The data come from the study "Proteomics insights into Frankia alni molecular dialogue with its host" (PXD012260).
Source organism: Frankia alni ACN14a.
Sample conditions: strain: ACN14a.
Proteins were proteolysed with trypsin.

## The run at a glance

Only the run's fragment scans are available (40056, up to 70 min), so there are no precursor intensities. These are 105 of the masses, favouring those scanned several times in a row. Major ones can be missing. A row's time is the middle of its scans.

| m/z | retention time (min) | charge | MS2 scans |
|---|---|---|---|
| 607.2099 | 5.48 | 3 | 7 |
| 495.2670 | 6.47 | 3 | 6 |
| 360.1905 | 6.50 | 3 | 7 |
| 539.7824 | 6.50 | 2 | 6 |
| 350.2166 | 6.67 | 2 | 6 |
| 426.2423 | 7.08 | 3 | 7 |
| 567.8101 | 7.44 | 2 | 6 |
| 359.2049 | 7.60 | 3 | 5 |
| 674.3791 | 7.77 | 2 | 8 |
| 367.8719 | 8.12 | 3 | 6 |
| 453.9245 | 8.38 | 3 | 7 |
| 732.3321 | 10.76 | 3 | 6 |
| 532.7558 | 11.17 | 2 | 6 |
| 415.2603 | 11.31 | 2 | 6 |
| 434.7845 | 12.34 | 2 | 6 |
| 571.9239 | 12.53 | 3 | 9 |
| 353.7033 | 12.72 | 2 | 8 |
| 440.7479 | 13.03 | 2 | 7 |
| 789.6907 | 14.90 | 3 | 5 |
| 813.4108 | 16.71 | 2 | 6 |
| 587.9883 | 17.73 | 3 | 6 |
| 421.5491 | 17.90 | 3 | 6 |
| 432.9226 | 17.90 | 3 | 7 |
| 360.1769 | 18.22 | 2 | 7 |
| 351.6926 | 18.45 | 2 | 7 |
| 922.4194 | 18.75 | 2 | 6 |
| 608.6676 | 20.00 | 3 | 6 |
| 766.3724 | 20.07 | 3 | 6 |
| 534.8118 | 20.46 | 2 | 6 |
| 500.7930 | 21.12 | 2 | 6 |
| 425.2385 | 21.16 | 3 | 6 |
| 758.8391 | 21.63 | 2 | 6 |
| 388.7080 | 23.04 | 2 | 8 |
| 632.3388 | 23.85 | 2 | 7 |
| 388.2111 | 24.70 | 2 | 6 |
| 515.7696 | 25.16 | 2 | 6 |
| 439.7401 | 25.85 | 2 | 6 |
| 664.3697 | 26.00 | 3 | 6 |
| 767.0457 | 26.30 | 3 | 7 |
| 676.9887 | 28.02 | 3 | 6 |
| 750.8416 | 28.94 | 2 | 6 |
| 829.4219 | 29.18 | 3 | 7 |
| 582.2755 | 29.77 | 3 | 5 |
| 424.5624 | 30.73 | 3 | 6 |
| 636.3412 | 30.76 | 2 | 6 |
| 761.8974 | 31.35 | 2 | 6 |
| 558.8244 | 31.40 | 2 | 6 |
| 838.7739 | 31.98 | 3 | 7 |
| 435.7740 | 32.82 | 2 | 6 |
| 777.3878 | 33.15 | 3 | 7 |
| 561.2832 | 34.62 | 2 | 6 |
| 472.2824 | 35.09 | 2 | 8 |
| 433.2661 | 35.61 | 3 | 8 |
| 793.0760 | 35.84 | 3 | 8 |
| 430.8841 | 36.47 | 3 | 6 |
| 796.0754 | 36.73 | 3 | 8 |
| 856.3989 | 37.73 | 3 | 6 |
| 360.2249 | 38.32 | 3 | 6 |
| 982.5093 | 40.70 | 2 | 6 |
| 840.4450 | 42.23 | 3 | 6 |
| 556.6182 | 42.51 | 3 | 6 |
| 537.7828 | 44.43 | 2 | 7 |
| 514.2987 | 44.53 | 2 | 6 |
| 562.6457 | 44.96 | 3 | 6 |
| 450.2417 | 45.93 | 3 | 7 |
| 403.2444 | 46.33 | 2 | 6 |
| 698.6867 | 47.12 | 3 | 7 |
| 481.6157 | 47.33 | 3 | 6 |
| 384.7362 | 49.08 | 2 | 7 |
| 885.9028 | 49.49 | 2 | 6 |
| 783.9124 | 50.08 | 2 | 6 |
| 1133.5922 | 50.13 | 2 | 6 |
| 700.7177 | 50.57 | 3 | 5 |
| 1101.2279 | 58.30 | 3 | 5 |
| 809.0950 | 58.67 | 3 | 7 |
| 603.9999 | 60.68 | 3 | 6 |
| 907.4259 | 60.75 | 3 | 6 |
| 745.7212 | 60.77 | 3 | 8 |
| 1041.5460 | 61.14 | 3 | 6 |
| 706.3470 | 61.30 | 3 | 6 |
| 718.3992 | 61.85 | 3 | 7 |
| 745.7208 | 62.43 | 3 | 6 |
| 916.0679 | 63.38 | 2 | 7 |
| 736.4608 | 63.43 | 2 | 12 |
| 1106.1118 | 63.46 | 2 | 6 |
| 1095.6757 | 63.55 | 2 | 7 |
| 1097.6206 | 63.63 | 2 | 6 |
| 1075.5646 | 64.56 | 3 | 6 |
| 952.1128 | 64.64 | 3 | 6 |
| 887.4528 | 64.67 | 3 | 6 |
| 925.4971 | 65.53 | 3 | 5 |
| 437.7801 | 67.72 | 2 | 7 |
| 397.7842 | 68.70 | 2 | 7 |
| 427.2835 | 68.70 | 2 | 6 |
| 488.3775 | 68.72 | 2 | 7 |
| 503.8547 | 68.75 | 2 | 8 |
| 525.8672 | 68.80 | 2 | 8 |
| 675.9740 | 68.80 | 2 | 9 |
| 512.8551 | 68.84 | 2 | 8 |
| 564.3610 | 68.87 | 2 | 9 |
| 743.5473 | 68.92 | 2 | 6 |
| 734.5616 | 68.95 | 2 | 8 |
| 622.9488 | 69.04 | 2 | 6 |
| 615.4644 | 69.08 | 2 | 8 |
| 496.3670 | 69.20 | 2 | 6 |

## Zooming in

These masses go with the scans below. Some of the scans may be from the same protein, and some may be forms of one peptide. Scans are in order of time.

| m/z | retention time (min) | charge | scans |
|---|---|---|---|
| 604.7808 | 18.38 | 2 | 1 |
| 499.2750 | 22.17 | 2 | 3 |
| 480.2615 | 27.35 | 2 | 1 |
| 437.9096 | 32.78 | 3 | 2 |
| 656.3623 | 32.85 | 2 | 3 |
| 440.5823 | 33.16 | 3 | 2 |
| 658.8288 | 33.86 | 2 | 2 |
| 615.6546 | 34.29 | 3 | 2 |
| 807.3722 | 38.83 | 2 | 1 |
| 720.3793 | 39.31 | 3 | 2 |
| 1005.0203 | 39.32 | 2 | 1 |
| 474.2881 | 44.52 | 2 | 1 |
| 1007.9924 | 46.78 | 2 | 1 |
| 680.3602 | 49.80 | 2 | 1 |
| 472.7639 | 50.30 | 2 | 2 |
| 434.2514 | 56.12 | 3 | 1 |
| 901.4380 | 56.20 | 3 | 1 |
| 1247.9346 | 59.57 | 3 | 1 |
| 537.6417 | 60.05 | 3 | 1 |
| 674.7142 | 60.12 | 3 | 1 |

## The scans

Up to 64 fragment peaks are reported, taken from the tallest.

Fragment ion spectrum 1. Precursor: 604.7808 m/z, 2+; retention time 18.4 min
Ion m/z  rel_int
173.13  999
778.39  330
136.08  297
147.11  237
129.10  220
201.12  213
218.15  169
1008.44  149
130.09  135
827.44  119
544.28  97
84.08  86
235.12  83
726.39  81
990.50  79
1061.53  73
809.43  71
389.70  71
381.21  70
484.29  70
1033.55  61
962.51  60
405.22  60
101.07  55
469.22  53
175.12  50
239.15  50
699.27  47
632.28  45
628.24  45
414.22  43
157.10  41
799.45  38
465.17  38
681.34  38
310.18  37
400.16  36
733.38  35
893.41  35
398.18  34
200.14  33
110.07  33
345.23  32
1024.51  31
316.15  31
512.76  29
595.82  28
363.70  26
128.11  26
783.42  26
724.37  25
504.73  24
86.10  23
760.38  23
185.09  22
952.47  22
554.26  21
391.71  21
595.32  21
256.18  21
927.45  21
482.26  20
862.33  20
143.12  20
Best match: TVDDPHYAYK - high
Source protein: Exodeoxyribonuclease III (FRAAL1883, Q0RPJ8)
Identified fragments: imm. K-NH3 84.08, imm. H 110.07, y1-H2O 129.10, y1-NH3 130.09, imm. Y 136.08, y1 147.11, a2 173.13, b2 201.12, internal PH 235.12, y2 310.18, b3 316.15, y3 381.21, y6++ 389.70, internal PHY 398.18, internal DDPH 465.17, internal PHYA 469.22, y8++ 504.73, y4 544.28, y9++ 554.26, internal PHYAY 632.28, y5 681.34, y6 778.39, y7 893.41, y8 1008.44
Apparently also in the isolation window: VRLDGGQTYAK, 2+, precursor 604.33. Ions: y2 218.15, b2 256.18, y4 482.26, b4 484.29, y7 724.37, b7 726.39, b8 827.44, b9 990.50, b10 1061.53

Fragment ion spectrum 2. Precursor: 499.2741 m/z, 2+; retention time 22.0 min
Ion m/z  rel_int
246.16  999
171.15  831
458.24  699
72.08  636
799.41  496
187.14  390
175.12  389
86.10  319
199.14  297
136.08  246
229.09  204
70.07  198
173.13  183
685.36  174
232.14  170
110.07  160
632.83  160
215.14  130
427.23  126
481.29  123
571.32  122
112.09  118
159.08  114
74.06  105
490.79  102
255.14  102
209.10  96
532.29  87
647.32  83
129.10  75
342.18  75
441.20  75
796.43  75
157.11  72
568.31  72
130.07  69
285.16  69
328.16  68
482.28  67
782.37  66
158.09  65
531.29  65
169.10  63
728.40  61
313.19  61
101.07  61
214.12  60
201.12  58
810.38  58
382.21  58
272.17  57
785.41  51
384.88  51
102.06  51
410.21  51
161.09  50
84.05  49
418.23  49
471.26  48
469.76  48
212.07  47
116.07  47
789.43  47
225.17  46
Best match: VVNNIPDAR - high
Source protein: Alkyl hydroperoxide reductase E (bcp, Q0RFQ6)
Identified fragments: imm. P 70.07, imm. V 72.08, imm. L/I 86.10, imm. R-NH3 112.09, y1-H2O 157.11, y1-NH3 158.09, a2 171.15, y1 175.12, b2 199.14, internal VN 214.12, internal NN 229.09, y2 246.16, b3 313.19, internal VNN 328.16, internal NNI 342.18, b4-NH3 410.21, b4 427.23, y4 458.24, y5 571.32, y6 685.36, y7-NH3 782.37, y7 799.41

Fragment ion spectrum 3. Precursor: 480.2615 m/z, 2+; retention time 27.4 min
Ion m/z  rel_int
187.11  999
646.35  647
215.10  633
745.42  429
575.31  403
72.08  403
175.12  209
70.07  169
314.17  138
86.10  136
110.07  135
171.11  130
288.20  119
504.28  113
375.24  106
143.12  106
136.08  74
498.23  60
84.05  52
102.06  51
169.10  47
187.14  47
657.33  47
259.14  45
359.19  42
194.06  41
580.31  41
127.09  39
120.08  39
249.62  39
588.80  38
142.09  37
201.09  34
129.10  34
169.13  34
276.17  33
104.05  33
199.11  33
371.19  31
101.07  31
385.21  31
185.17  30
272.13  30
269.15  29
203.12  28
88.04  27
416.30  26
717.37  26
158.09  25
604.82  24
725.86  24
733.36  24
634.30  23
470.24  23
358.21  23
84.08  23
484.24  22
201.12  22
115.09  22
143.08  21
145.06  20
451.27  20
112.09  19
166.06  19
Best match: DVVAAEVTR - high
Source protein: Exodeoxyribonuclease III (FRAAL1883, Q0RPJ8)
Identified fragments: imm. V 72.08, imm. E-H2O 84.05, a1 88.04, imm. E 102.06, imm. R-NH3 112.09, internal AA-CO 115.09, internal AA 143.08, internal VA-CO 143.12, y1-NH3 158.09, internal VA 171.11, y1 175.12, a2 187.11, internal AE 201.09, internal VT 201.12, b2 215.10, y2-NH3 259.14, internal AAE 272.13, y2 276.17, b3 314.17, y3-NH3 358.21, internal VAAE 371.19, y3 375.24, b4 385.21, y4 504.28, y5 575.31, y6 646.35, y7 745.42

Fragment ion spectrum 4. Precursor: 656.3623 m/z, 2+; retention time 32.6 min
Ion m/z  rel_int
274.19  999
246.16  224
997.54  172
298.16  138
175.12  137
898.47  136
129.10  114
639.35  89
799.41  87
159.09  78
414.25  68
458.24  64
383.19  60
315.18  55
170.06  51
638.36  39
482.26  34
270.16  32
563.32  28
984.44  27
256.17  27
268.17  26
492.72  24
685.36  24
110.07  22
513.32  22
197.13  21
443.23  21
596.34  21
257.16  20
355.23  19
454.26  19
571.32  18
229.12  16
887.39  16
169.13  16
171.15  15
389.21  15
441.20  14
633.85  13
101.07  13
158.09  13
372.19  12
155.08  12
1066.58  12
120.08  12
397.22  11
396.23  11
Against scan 2, this peptide measures about 314.18 Da heavier. Shared peaks include that scan's y1, y2, y4, y5, y6 and y7. Shifted by that mass: that scan's b2 to 513.32 (b4 here).
Best match: WKVVNNIPDAR - high
Source protein: Alkyl hydroperoxide reductase E (bcp, Q0RFQ6)
Identified fragments: y1-NH3 158.09, imm. W 159.09, y1 175.12, y2 246.16, b2-NH3 298.16, b2 315.18, b3-NH3 397.22, b3 414.25, y4 458.24, b4 513.32, y10++ 563.32, y5 571.32, y6 685.36, y7 799.41, y8 898.47, y9 997.54, b9 1066.58

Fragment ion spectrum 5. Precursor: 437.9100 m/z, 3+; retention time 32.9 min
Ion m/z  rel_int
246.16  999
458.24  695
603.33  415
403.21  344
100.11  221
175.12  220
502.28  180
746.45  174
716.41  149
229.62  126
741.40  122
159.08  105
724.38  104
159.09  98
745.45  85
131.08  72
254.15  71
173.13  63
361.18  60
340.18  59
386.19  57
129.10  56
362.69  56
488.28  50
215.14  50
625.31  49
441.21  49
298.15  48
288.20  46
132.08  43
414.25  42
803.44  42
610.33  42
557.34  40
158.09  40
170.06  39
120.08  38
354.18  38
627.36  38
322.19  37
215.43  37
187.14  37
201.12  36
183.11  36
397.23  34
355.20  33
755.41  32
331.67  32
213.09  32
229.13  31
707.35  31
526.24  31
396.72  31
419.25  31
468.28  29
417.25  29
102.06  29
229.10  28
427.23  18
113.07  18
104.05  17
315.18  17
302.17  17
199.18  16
Same neutral mass as scan 4, in a different charge state and at about the same time. Recurring here: scan 4's b2, b3, y1, y2 and y4.
Best match: WKVVNNIPDAR - high
Source protein: Alkyl hydroperoxide reductase E (bcp, Q0RFQ6)
Identified fragments: b2++ 158.09, imm. W 159.09, y1 175.12, internal PD 213.09, y2-NH3 229.13, y4++ 229.62, y2 246.16, b2-NH3 298.15, b2 315.18, y3 361.18, b6-NH3++ 362.69, b3-NH3 397.23, b3 414.25, internal VVNN 427.23, y4-NH3 441.21, y4 458.24, b5-NH3 610.33, b5 627.36, b6-NH3 724.38, b6 741.40

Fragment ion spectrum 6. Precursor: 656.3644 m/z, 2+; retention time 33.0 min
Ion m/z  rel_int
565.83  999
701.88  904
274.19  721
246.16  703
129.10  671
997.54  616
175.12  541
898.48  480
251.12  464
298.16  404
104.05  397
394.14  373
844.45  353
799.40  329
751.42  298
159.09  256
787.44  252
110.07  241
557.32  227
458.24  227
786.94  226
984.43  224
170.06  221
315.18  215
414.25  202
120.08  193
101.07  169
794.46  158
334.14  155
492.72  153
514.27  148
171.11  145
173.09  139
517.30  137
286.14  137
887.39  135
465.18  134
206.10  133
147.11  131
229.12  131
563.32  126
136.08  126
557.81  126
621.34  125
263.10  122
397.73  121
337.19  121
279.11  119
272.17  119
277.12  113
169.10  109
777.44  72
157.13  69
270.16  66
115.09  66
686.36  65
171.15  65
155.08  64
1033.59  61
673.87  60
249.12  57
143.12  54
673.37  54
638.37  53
Same precursor as scan 4 and at about the same time. Recurring here: scan 4's b3, y1, y2, y4, y7, y8, y9 and y10++.
Best match: WKVVNNIPDAR - high
Source protein: Alkyl hydroperoxide reductase E (bcp, Q0RFQ6)
Identified fragments: imm. W 159.09, y1 175.12, y2 246.16, b2-NH3 298.16, b2 315.18, b3 414.25, y4 458.24, y10++ 563.32, y7 799.40, y8 898.48, y9 997.54
Apparently also in the isolation window: MFDAVGSQPPAAPPARPTR, 3+, precursor 656.00. Ions: b2 279.11, b3 394.14, b4 465.18, y7 794.46, y10 1033.59

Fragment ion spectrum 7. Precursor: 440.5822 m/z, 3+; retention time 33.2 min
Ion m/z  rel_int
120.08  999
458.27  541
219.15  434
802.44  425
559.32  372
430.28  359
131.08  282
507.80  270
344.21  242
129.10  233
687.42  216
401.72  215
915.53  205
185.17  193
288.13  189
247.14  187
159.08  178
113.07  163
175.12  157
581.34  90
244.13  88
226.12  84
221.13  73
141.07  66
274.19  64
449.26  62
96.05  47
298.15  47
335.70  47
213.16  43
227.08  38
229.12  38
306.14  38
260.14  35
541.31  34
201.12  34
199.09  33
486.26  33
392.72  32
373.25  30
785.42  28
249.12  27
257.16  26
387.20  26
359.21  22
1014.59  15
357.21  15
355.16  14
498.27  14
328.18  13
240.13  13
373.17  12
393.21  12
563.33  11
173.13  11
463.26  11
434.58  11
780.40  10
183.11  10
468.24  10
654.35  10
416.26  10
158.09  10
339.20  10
Best match: GTFVIDKEGVVR - high
Source protein: Alkyl hydroperoxide reductase E (bcp, Q0RFQ6)
Identified fragments: imm. F 120.08, a2 131.08, b2-H2O 141.07, y1-NH3 158.09, b2 159.08, y1 175.12, internal VI-CO 185.17, internal ID-CO 201.12, internal VI 213.16, internal FV-CO 219.15, internal TF-CO 221.13, internal ID 229.12, internal DK 244.13, internal FV 247.14, internal TF 249.12, y2-NH3 257.16, y2 274.19, b3-H2O 288.13, b3 306.14, internal VID 328.18, y6-NH3++ 335.70, y6++ 344.21, internal DKE-H2O 355.16, internal IDK 357.21, internal DKE 373.17, y3 373.25, b4-H2O 387.20, y7-H2O++ 392.72, y7-NH3++ 393.21, y7++ 401.72, y4 430.28, parent-H2O+++ 434.58, y8-H2O++ 449.26, y8++ 458.27, internal IDKE 486.26, y9++ 507.80, y5-H2O 541.31, y5 559.32, y10++ 581.34, y6 687.42, y7-NH3 785.42, y7 802.44, y8 915.53, y9 1014.59

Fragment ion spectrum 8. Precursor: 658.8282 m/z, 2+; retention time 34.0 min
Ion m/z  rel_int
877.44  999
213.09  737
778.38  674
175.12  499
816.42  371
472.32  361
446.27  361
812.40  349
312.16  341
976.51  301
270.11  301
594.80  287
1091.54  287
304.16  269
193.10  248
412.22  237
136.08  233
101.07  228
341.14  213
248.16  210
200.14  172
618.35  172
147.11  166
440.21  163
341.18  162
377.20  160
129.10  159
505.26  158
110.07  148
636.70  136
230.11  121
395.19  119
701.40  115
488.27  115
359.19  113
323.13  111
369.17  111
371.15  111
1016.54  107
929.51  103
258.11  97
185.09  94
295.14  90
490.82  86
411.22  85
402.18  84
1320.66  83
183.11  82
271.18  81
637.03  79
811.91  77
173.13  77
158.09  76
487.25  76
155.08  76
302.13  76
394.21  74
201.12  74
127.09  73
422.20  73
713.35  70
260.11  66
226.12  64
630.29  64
Best match: AGPDVVC(cam)LQETK - high
Source protein: Exodeoxyribonuclease III (FRAAL1883, Q0RPJ8)
Identified fragments: a2 101.07, y1-H2O 129.10, y1 147.11, b3 226.12, y2 248.16, internal GPD 270.11, internal PDV 312.16, b4-H2O 323.13, b4 341.14, y3-H2O 359.19, internal GPDV 369.17, y3 377.20, internal C(cam)LQ 402.18, internal PDVV 411.22, b5-H2O 422.20, y4-H2O 487.25, y4 505.26, y10++ 594.80, y5 618.35, y6 778.38, b8 812.40, y7 877.44, y8 976.51, y9 1091.54

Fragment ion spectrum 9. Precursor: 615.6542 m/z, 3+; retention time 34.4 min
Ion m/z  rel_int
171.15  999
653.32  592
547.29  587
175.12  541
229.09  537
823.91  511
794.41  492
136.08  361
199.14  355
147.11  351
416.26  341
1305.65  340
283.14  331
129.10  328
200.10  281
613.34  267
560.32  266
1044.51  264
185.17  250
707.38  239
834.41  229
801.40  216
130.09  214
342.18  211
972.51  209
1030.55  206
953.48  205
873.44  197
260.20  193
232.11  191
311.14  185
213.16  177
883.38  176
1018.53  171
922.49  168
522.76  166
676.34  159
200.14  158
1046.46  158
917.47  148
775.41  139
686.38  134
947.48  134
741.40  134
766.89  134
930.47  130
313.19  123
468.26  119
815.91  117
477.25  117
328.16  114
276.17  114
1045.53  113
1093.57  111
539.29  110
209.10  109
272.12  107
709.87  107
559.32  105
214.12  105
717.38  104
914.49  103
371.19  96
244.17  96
Against scan 2, the neutral mass is about 847.41 Da heavier. Shared peaks include scan 2's b2 and b3. Moved by the same mass: that scan's y2 to 1093.57 (y9 here), y4 to 1305.65 (y11 here).
Best match: VVNNIPDARDQAEYLK - high
Source protein: Alkyl hydroperoxide reductase E (bcp, Q0RFQ6)
Identified fragments: y1-H2O 129.10, y1-NH3 130.09, imm. Y 136.08, y1 147.11, a2 171.15, b2 199.14, y2 260.20, b3 313.19, internal VNN 328.16, internal NNI 342.18, y9++ 547.29, y11++ 653.32, y12++ 709.87, y13++ 766.89, y14++ 823.91, y15++ 873.44, y9 1093.57, y11 1305.65

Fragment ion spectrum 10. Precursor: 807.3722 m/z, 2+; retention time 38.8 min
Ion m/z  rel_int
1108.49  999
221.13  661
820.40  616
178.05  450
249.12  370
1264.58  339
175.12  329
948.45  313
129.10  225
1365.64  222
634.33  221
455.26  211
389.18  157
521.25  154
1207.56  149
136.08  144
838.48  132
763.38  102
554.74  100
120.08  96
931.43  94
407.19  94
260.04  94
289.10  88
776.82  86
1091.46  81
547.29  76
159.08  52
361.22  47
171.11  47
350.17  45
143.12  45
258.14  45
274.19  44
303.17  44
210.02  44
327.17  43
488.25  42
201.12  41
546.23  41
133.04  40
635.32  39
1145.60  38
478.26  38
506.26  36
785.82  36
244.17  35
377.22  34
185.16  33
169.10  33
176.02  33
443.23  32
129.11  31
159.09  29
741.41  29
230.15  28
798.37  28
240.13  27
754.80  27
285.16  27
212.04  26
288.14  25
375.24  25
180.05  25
Best match: TFTGVC(cam)QGELC(cam)SVR - high
Source protein: Alkyl hydroperoxide reductase E (bcp, Q0RFQ6)
Identified fragments: imm. F 120.08, imm. R 129.11, imm. C(cam) 133.04, internal TG 159.08, y1 175.12, a2 221.13, internal TGV-H2O 240.13, b2 249.12, internal TGV 258.14, y2 274.19, internal C(cam)Q 289.10, b3 350.17, y3 361.22, b4-H2O 389.18, b4 407.19, a5 478.26, b5-H2O 488.25, b5 506.26, y4 521.25, y9-NH3++ 546.23, y9++ 554.74, y5 634.33, y6 763.38, parent-H2O++ 798.37, y7 820.40, y8-NH3 931.43, y8 948.45, y9-NH3 1091.46, y9 1108.49, y10 1207.56, y11 1264.58, y12 1365.64

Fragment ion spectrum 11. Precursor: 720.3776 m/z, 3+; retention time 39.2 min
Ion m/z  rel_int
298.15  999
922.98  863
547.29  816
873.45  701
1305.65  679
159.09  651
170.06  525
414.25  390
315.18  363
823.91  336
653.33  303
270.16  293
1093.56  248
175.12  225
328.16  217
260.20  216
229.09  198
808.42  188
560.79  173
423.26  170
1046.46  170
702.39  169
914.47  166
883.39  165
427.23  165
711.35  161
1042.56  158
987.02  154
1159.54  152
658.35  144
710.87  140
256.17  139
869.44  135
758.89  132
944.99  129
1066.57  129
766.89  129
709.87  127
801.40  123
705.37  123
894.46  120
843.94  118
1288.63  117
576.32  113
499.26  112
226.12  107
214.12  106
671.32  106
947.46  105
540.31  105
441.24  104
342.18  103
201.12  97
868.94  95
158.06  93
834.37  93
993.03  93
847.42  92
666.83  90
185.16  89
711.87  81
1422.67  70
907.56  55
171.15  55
Relative to scan 9, the neutral mass is about 314.17 Da heavier. Shared peaks include scan 9's y9, y9++, y11, y11++, y12++, y13++, y14++ and y15++.
Best match: WKVVNNIPDARDQAEYLK - high
Source protein: Alkyl hydroperoxide reductase E (bcp, Q0RFQ6)
Identified fragments: imm. W 159.09, internal VN 214.12, internal NN 229.09, y2 260.20, b2-NH3 298.15, b2 315.18, internal VNN 328.16, internal NNI 342.18, b3 414.25, y3 423.26, internal VVNN 427.23, internal VNNI 441.24, y9++ 547.29, b10-NH3++ 560.79, y11++ 653.33, y17+++ 658.35, y12++ 709.87, y13++ 766.89, y14++ 823.91, b15++ 868.94, b15++ 13C 869.44, y15++ 873.45, y16-NH3++ 914.47, y16++ 922.98, y17++ 987.02, b9 1066.57, y9 1093.56, y11-NH3 1288.63, y11 1305.65

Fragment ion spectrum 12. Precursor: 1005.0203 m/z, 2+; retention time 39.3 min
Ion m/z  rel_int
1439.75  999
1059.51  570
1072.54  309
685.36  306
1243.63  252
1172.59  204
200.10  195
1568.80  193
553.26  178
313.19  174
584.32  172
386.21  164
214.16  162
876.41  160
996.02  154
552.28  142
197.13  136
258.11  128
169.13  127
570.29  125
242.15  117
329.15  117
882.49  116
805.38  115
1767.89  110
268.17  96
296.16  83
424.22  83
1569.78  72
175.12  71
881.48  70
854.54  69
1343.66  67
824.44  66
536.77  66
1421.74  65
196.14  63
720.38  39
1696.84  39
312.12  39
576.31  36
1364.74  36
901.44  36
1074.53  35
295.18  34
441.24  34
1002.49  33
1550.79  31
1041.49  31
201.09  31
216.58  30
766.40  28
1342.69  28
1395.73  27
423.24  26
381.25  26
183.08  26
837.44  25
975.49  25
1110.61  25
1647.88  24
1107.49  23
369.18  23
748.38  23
Best match: QIAQEPVAIGTTDTPTPGGR - high
Source protein: L,D-TPase catalytic domain-containing protein (FRAAL0103, Q0RUF6)
Identified fragments: internal PV-CO 169.13, y1 175.12, internal PV 197.13, internal AQ 200.10, a2 214.16, b2 242.15, internal QE 258.11, internal PVA 268.17, b3-H2O 295.18, b3-NH3 296.16, b3 313.19, internal AQE 329.15, y4-NH3 369.18, internal PVAI 381.25, y4 386.21, b4-H2O 423.24, b4-NH3 424.22, b4 441.24, b5-H2O 552.28, b5-NH3 553.26, b5 570.29, y6 584.32, y7 685.36, y15++ 720.38, b7 766.40, b8 837.44, y9 901.44, parent-H2O++ 996.02, y10 1002.49, y11-H2O 1041.49, y11 1059.51, y12 1172.59, y13 1243.63, y14 1342.69, y15-H2O 1421.74, y15 1439.75, y16-H2O 1550.79, y16 1568.80, y17 1696.84, y18 1767.89

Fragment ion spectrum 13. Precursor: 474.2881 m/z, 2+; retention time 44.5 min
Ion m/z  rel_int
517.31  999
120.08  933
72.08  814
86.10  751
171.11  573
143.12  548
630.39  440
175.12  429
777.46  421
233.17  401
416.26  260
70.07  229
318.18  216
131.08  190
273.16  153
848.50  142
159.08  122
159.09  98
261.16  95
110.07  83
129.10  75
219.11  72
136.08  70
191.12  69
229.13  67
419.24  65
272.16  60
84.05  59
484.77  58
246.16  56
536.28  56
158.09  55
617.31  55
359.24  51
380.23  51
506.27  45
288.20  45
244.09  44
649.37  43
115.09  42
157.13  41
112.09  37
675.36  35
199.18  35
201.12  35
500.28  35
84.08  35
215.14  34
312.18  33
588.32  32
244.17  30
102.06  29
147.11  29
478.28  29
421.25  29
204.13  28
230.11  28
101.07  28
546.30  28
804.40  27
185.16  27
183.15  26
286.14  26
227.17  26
Best match: VAFITGIAR - high
Source protein: Oxidoreductase, short-chain alcohol dehydrogenase family (FRAAL4710, Q0RGN6)
Identified fragments: imm. V 72.08, imm. L/I 86.10, imm. R-NH3 112.09, imm. F 120.08, internal TG-CO 131.08, a2 143.12, y1-NH3 158.09, internal TG 159.08, b2 171.11, y1 175.12, internal AF-CO 191.12, internal IT 215.14, internal AF 219.11, y2-NH3 229.13, internal FI-CO 233.17, y2 246.16, internal FI 261.16, internal ITG 272.16, b3 318.18, y3 359.24, y7-H2O++ 380.23, y4 416.26, y5-NH3 500.28, y5 517.31, y6 630.39, y7 777.46, y8 848.50

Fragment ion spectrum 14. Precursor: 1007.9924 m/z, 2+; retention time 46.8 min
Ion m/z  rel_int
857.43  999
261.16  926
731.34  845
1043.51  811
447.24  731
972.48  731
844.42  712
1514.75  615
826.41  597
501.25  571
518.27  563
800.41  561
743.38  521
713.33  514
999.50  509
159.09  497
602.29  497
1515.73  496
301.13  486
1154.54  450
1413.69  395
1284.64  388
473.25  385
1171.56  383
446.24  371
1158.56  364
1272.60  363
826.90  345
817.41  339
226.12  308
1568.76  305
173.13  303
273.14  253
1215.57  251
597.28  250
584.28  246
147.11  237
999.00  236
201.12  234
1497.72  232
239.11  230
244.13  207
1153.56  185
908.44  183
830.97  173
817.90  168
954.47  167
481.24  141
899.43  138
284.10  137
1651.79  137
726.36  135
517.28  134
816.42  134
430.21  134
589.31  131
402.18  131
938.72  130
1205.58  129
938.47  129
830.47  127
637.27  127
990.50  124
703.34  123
Best match: SLYHTEIQWGGPGAAWNK - high
Source protein: OAA-family lectin sugar binding domain-containing protein (FRAAL1395, Q0RQW9)
Identified fragments: y1 147.11, imm. W 159.09, a2 173.13, b2 201.12, internal PGA 226.12, internal HT 239.11, y2-NH3 244.13, y2 261.16, internal YH-CO 273.14, internal YH 301.13, internal YHT 402.18, y3-NH3 430.21, y3 447.24, a4 473.25, internal HTEI 481.24, b4 501.25, y4 518.27, b5-H2O 584.28, y5 589.31, internal PGAAWN 597.28, b5 602.29, a6 703.34, b6-H2O 713.33, y7-NH3 726.36, b6 731.34, y7 743.38, y8 800.41, a7 816.42, y15-H2O++ 817.41, y15-NH3++ 817.90, y15++ 826.41, b7 844.42, y9 857.43, y16-NH3++ 899.43, b8-H2O 954.47, b8 972.48, parent-H2O++ 999.00, parent-H2O++ 13C 999.50, y10 1043.51, y11-NH3 1154.54, b9 1158.56, y11 1171.56, b10 1215.57, b11 1272.60, y12 1284.64, y13 1413.69, b14 1497.72, y14 1514.75, b15 1568.76, y15 1651.79

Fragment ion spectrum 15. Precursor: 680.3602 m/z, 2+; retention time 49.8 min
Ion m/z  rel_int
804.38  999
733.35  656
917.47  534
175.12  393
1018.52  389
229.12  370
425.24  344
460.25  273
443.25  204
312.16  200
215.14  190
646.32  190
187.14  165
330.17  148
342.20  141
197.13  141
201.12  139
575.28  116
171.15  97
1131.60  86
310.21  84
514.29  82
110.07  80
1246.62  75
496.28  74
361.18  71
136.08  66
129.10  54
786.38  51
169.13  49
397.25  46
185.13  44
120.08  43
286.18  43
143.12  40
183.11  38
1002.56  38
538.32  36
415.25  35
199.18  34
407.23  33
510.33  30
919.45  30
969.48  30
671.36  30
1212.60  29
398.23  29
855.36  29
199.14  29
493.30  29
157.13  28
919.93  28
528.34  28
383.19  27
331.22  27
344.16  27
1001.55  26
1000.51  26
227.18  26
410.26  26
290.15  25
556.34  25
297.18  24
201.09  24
Best match: IDLTLASADVADR - high
Source protein: Exodeoxyribonuclease III (FRAAL1883, Q0RPJ8)
Identified fragments: internal LA-CO 157.13, y1 175.12, internal LA 185.13, internal LT-CO 187.14, internal LT-H2O 197.13, a2 201.12, internal LT 215.14, b2 229.12, internal TLA 286.18, y2 290.15, internal DLT-H2O 312.16, internal DLT 330.17, b3 342.20, y3-NH3 344.16, y3 361.18, a4 415.25, b4-H2O 425.24, b4 443.25, y4 460.25, a5 528.34, b5-H2O 538.32, b5 556.34, y5 575.28, y6 646.32, parent-H2O++ 671.36, y7 733.35, y8-H2O 786.38, y8 804.38, y9 917.47, y10-H2O 1000.51, y10 1018.52, y11 1131.60, y12 1246.62

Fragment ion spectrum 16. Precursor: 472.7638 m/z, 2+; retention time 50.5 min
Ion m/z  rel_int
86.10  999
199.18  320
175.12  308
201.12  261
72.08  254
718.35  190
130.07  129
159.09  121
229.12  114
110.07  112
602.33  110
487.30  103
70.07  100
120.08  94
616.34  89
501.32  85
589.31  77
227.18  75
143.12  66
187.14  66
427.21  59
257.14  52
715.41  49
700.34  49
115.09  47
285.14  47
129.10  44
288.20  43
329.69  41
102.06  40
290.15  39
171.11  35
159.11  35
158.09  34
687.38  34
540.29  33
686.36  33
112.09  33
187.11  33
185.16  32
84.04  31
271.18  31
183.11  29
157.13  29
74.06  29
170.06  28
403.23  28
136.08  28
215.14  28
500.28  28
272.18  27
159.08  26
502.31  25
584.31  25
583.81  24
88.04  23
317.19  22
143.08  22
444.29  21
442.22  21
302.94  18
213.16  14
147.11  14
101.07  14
Best match: LIEWLDR - high
Source protein: Exodeoxyribonuclease III (FRAAL1883, Q0RPJ8)
Identified fragments: imm. E-H2O 84.04, imm. L/I 86.10, imm. D 88.04, imm. E 102.06, imm. R-NH3 112.09, y1-NH3 158.09, imm. W 159.09, y1 175.12, a2 199.18, internal LD-CO 201.12, b2 227.18, internal LD 229.12, y2 290.15, y3 403.23, y4 589.31, y5-H2O 700.34, y5 718.35

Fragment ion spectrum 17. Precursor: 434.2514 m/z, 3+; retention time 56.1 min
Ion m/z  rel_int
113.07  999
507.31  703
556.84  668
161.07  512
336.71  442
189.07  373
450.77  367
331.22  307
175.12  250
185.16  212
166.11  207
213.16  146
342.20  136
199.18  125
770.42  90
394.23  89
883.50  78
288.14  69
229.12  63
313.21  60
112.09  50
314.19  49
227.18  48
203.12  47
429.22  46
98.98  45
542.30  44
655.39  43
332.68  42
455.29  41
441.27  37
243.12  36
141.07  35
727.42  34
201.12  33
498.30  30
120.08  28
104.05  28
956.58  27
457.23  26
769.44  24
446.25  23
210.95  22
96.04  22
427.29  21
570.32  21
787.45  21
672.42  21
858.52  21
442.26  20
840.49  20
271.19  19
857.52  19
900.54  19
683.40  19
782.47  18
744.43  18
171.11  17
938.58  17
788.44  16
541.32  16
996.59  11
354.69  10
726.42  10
Best match: GMVLLDLLDRR - high
Source protein: Phytoene synthase (FRAAL1429, Q0RQT6)
Identified fragments: imm. M 104.05, imm. R-NH3 112.09, a2 161.07, y2++ 166.11, y1 175.12, internal VL-CO 185.16, b2 189.07, internal LL-CO 199.18, internal LD-CO 201.12, internal VL 213.16, internal LL 227.18, internal LD 229.12, b3 288.14, y2-H2O 313.21, y2-NH3 314.19, y2 331.22, y5++ 336.71, internal LLD 342.20, y6++ 394.23, y3-NH3 429.22, internal VLLD 441.27, y3 446.25, y7++ 450.77, internal LLDL 455.29, internal DLLD 457.23, y8-H2O++ 498.30, y8++ 507.31, y4-H2O 541.32, y4-NH3 542.30, y9++ 556.84, y5-NH3 655.39, y5 672.42, y6-H2O 769.44, y6-NH3 770.42, y6 787.45, y7-NH3 883.50

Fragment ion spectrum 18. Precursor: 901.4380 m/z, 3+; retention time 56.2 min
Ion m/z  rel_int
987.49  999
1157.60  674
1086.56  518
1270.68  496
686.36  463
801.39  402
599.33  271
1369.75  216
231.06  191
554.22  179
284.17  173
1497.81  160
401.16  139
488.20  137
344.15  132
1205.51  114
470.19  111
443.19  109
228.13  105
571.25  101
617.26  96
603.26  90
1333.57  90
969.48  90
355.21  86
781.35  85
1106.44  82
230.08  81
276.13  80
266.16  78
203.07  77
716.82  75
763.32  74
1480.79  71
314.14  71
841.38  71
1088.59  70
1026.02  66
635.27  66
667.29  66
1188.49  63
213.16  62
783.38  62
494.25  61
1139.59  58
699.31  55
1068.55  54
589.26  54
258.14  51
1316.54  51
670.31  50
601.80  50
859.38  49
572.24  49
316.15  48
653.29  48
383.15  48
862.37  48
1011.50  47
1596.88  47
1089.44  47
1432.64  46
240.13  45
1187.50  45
Best match: DDLGSFQNDNVQVLAVSVDSPFAHK - high
Source protein: Alkyl hydroperoxide reductase E (bcp, Q0RFQ6)
Identified fragments: a2 203.07, internal VL 213.16, internal VQ 228.13, internal ND 230.08, b2 231.06, internal LGS-H2O 240.13, internal LGS 258.14, y2-H2O 266.16, internal FQ 276.13, y2 284.17, a3 316.15, b3 344.15, y3 355.21, b4-H2O 383.15, b4 401.16, internal NDNV 443.19, b5-H2O 470.19, b5 488.20, y9++ 494.25, y5 599.33, b6-H2O 617.26, b6 635.27, y6 686.36, b7 763.32, y7-H2O 783.38, y7 801.39, y9-H2O 969.48, y9 987.49, y19-NH3++ 1026.02, y10-H2O 1068.55, y10 1086.56, b10 1106.44, y11-H2O 1139.59, y11 1157.60, b11-H2O 1187.50, b11-NH3 1188.49, b11 1205.51, y12 1270.68, b12-NH3 1316.54, b12 1333.57, y13 1369.75, b13 1432.64, y14-NH3 1480.79, y14 1497.81, y15 1596.88

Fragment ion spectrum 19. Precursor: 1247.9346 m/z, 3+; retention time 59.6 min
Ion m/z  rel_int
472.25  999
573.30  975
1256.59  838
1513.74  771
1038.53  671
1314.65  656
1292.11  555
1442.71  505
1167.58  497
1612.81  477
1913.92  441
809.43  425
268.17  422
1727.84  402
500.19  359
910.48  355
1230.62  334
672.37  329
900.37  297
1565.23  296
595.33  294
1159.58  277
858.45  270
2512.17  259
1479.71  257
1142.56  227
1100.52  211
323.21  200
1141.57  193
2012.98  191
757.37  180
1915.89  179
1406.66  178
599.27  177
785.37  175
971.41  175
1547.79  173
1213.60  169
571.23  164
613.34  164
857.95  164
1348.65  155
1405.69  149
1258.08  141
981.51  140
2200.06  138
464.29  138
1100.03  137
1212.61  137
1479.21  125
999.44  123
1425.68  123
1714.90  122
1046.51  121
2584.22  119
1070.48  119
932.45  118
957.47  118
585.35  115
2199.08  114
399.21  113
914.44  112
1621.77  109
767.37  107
Best match: GPLMTLGDFNIAPTDADVWDVAQFEGATHVTPAER - high
Source protein: Exodeoxyribonuclease III (FRAAL1883, Q0RPJ8)
Identified fragments: b3 268.17, b4 399.21, y4 472.25, y5 573.30, b6-H2O 595.33, internal PTDADV 599.27, b6 613.34, y6 672.37, y14++ 757.37, b8-H2O 767.37, y7 809.43, y8 910.48, b9-H2O 914.44, b9 932.45, y17++ 957.47, y9 981.51, y10 1038.53, b10 1046.51, y20++ 1100.03, b11-H2O 1141.57, b11-NH3 1142.56, b11 1159.58, y11 1167.58, b12-H2O 1212.61, b12-NH3 1213.60, b12 1230.62, y23++ 1256.59, y24++ 1292.11, y12 1314.65, y25++ 1348.65, y26++ 1405.69, y13-NH3 1425.68, y13 1442.71, y27++ 1479.21, y27++ 13C 1479.71, y14 1513.74, y29++ 1565.23, y15 1612.81, y30++ 1621.77, y16 1727.84, y17 1913.92, y18 2012.98, y20 2199.08, y23 2512.17

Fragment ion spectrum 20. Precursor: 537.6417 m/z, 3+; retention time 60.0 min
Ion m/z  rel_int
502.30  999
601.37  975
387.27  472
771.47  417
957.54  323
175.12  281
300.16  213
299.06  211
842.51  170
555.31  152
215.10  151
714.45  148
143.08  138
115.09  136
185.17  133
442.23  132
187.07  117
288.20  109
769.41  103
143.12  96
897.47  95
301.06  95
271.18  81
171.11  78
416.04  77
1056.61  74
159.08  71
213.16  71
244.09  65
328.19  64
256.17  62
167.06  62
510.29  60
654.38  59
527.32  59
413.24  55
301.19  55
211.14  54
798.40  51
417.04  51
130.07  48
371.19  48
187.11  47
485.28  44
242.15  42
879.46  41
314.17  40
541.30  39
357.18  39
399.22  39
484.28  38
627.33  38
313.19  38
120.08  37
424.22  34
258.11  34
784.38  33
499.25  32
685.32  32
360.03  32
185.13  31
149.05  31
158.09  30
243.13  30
Best match: AALGELVDAGLVDVLR - high
Source protein: Exodeoxyribonuclease III (FRAAL1883, Q0RPJ8)
Identified fragments: a2 115.09, b2 143.08, internal LG-CO 143.12, y1-NH3 158.09, internal GE-CO 159.08, internal LG 171.11, y1 175.12, internal AL 185.13, internal LV-CO 185.17, internal GE 187.07, internal VD-CO 187.11, internal LV 213.16, internal VD 215.10, internal ALG 242.15, internal EL 243.13, internal DAG 244.09, b3 256.17, y2-NH3 271.18, y2 288.20, internal LGE 300.16, y5++ 301.19, b4 313.19, internal VDV 314.17, internal LVD 328.19, internal DAGL 357.18, internal ALGE 371.19, y3 387.27, internal GELV 399.22, internal LGEL 413.24, b5-H2O 424.22, b5 442.23, y4-NH3 485.28, y4 502.30, a6 527.32, b6 555.31, y5 601.37, b7 654.38, y6 714.45, b8 769.41, y7 771.47, y8 842.51, b10-H2O 879.46, b10 897.47, y9 957.54, y10 1056.61

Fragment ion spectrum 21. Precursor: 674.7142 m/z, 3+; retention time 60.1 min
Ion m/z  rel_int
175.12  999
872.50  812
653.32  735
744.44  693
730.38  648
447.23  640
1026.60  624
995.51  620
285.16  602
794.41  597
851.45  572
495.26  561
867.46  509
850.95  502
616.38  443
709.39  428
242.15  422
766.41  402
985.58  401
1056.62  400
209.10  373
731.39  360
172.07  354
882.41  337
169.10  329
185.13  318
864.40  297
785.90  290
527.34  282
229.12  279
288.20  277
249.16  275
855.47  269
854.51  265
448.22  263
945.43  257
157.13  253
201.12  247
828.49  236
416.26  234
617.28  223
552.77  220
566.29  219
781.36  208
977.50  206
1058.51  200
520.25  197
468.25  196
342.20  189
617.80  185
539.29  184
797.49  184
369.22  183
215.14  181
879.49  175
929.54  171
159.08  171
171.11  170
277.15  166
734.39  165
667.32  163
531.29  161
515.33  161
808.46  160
Best match: SAPAIADALGVALQQTNILR - high
Source protein: Phytoene synthase (FRAAL1429, Q0RQT6)
Identified fragments: b2 159.08, y1 175.12, internal ALG 242.15, y2 288.20, internal PAIAD 468.25, y4 515.33, internal PAIADA 539.29, y5 616.38, y6 744.44, y7-NH3 855.47, b10 867.46, y7 872.50, y8 985.58, y9 1056.62

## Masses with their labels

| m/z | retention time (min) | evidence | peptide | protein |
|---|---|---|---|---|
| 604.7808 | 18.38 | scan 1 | TVDDPHYAYK | Exodeoxyribonuclease III (Q0RPJ8) |
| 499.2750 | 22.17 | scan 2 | VVNNIPDAR | bcp |
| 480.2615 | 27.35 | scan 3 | DVVAAEVTR | Exodeoxyribonuclease III (Q0RPJ8) |
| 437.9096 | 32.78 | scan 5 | WKVVNNIPDAR | bcp |
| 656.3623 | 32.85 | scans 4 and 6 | WKVVNNIPDAR | bcp |
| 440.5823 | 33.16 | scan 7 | GTFVIDKEGVVR | bcp |
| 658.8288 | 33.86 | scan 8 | AGPDVVC(cam)LQETK | Exodeoxyribonuclease III (Q0RPJ8) |
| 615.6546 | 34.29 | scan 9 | VVNNIPDARDQAEYLK | bcp |
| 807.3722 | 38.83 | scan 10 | TFTGVC(cam)QGELC(cam)SVR | bcp |
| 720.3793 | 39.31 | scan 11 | WKVVNNIPDARDQAEYLK | bcp |
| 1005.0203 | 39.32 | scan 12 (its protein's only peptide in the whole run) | QIAQEPVAIGTTDTPTPGGR | L,D-TPase catalytic domain-containing protein (Q0RUF6) (rests on one peptide) |
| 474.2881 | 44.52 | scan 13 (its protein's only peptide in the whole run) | VAFITGIAR | Oxidoreductase, short-chain alcohol dehydrogenase family (Q0RGN6) (rests on one peptide) |
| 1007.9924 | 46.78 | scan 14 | SLYHTEIQWGGPGAAWNK | OAA-family lectin sugar binding domain-containing protein (Q0RQW9) |
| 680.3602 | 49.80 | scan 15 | IDLTLASADVADR | Exodeoxyribonuclease III (Q0RPJ8) |
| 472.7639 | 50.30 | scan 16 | LIEWLDR | Exodeoxyribonuclease III (Q0RPJ8) |
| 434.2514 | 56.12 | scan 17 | GMVLLDLLDRR | Phytoene synthase (Q0RQT6) |
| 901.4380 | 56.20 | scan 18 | DDLGSFQNDNVQVLAVSVDSPFAHK | bcp |
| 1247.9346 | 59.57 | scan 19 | GPLMTLGDFNIAPTDADVWDVAQFEGATHVTPAER | Exodeoxyribonuclease III (Q0RPJ8) |
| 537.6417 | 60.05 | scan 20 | AALGELVDAGLVDVLR | Exodeoxyribonuclease III (Q0RPJ8) |
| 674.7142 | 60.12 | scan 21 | SAPAIADALGVALQQTNILR | Phytoene synthase (Q0RQT6) |

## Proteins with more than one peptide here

- Scans 1, 3, 8, 15, 16, 19 and 20: 7 peptides of Exodeoxyribonuclease III (FRAAL1883, Q0RPJ8). These scans cover residues 18-36, 116-125, 134-193 and 220-232 of its 298 residues.
- Scans 2, 4, 5, 6, 7, 9, 10, 11 and 18: 7 peptides of Alkyl hydroperoxide reductase E (bcp, Q0RFQ6). These scans cover residues 41-79 and 118-147 of its 152 residues.
- Scans 17 and 21: 2 peptides of Phytoene synthase (FRAAL1429, Q0RQT6). These scans cover residues 157-176 and 234-244 of its 299 residues.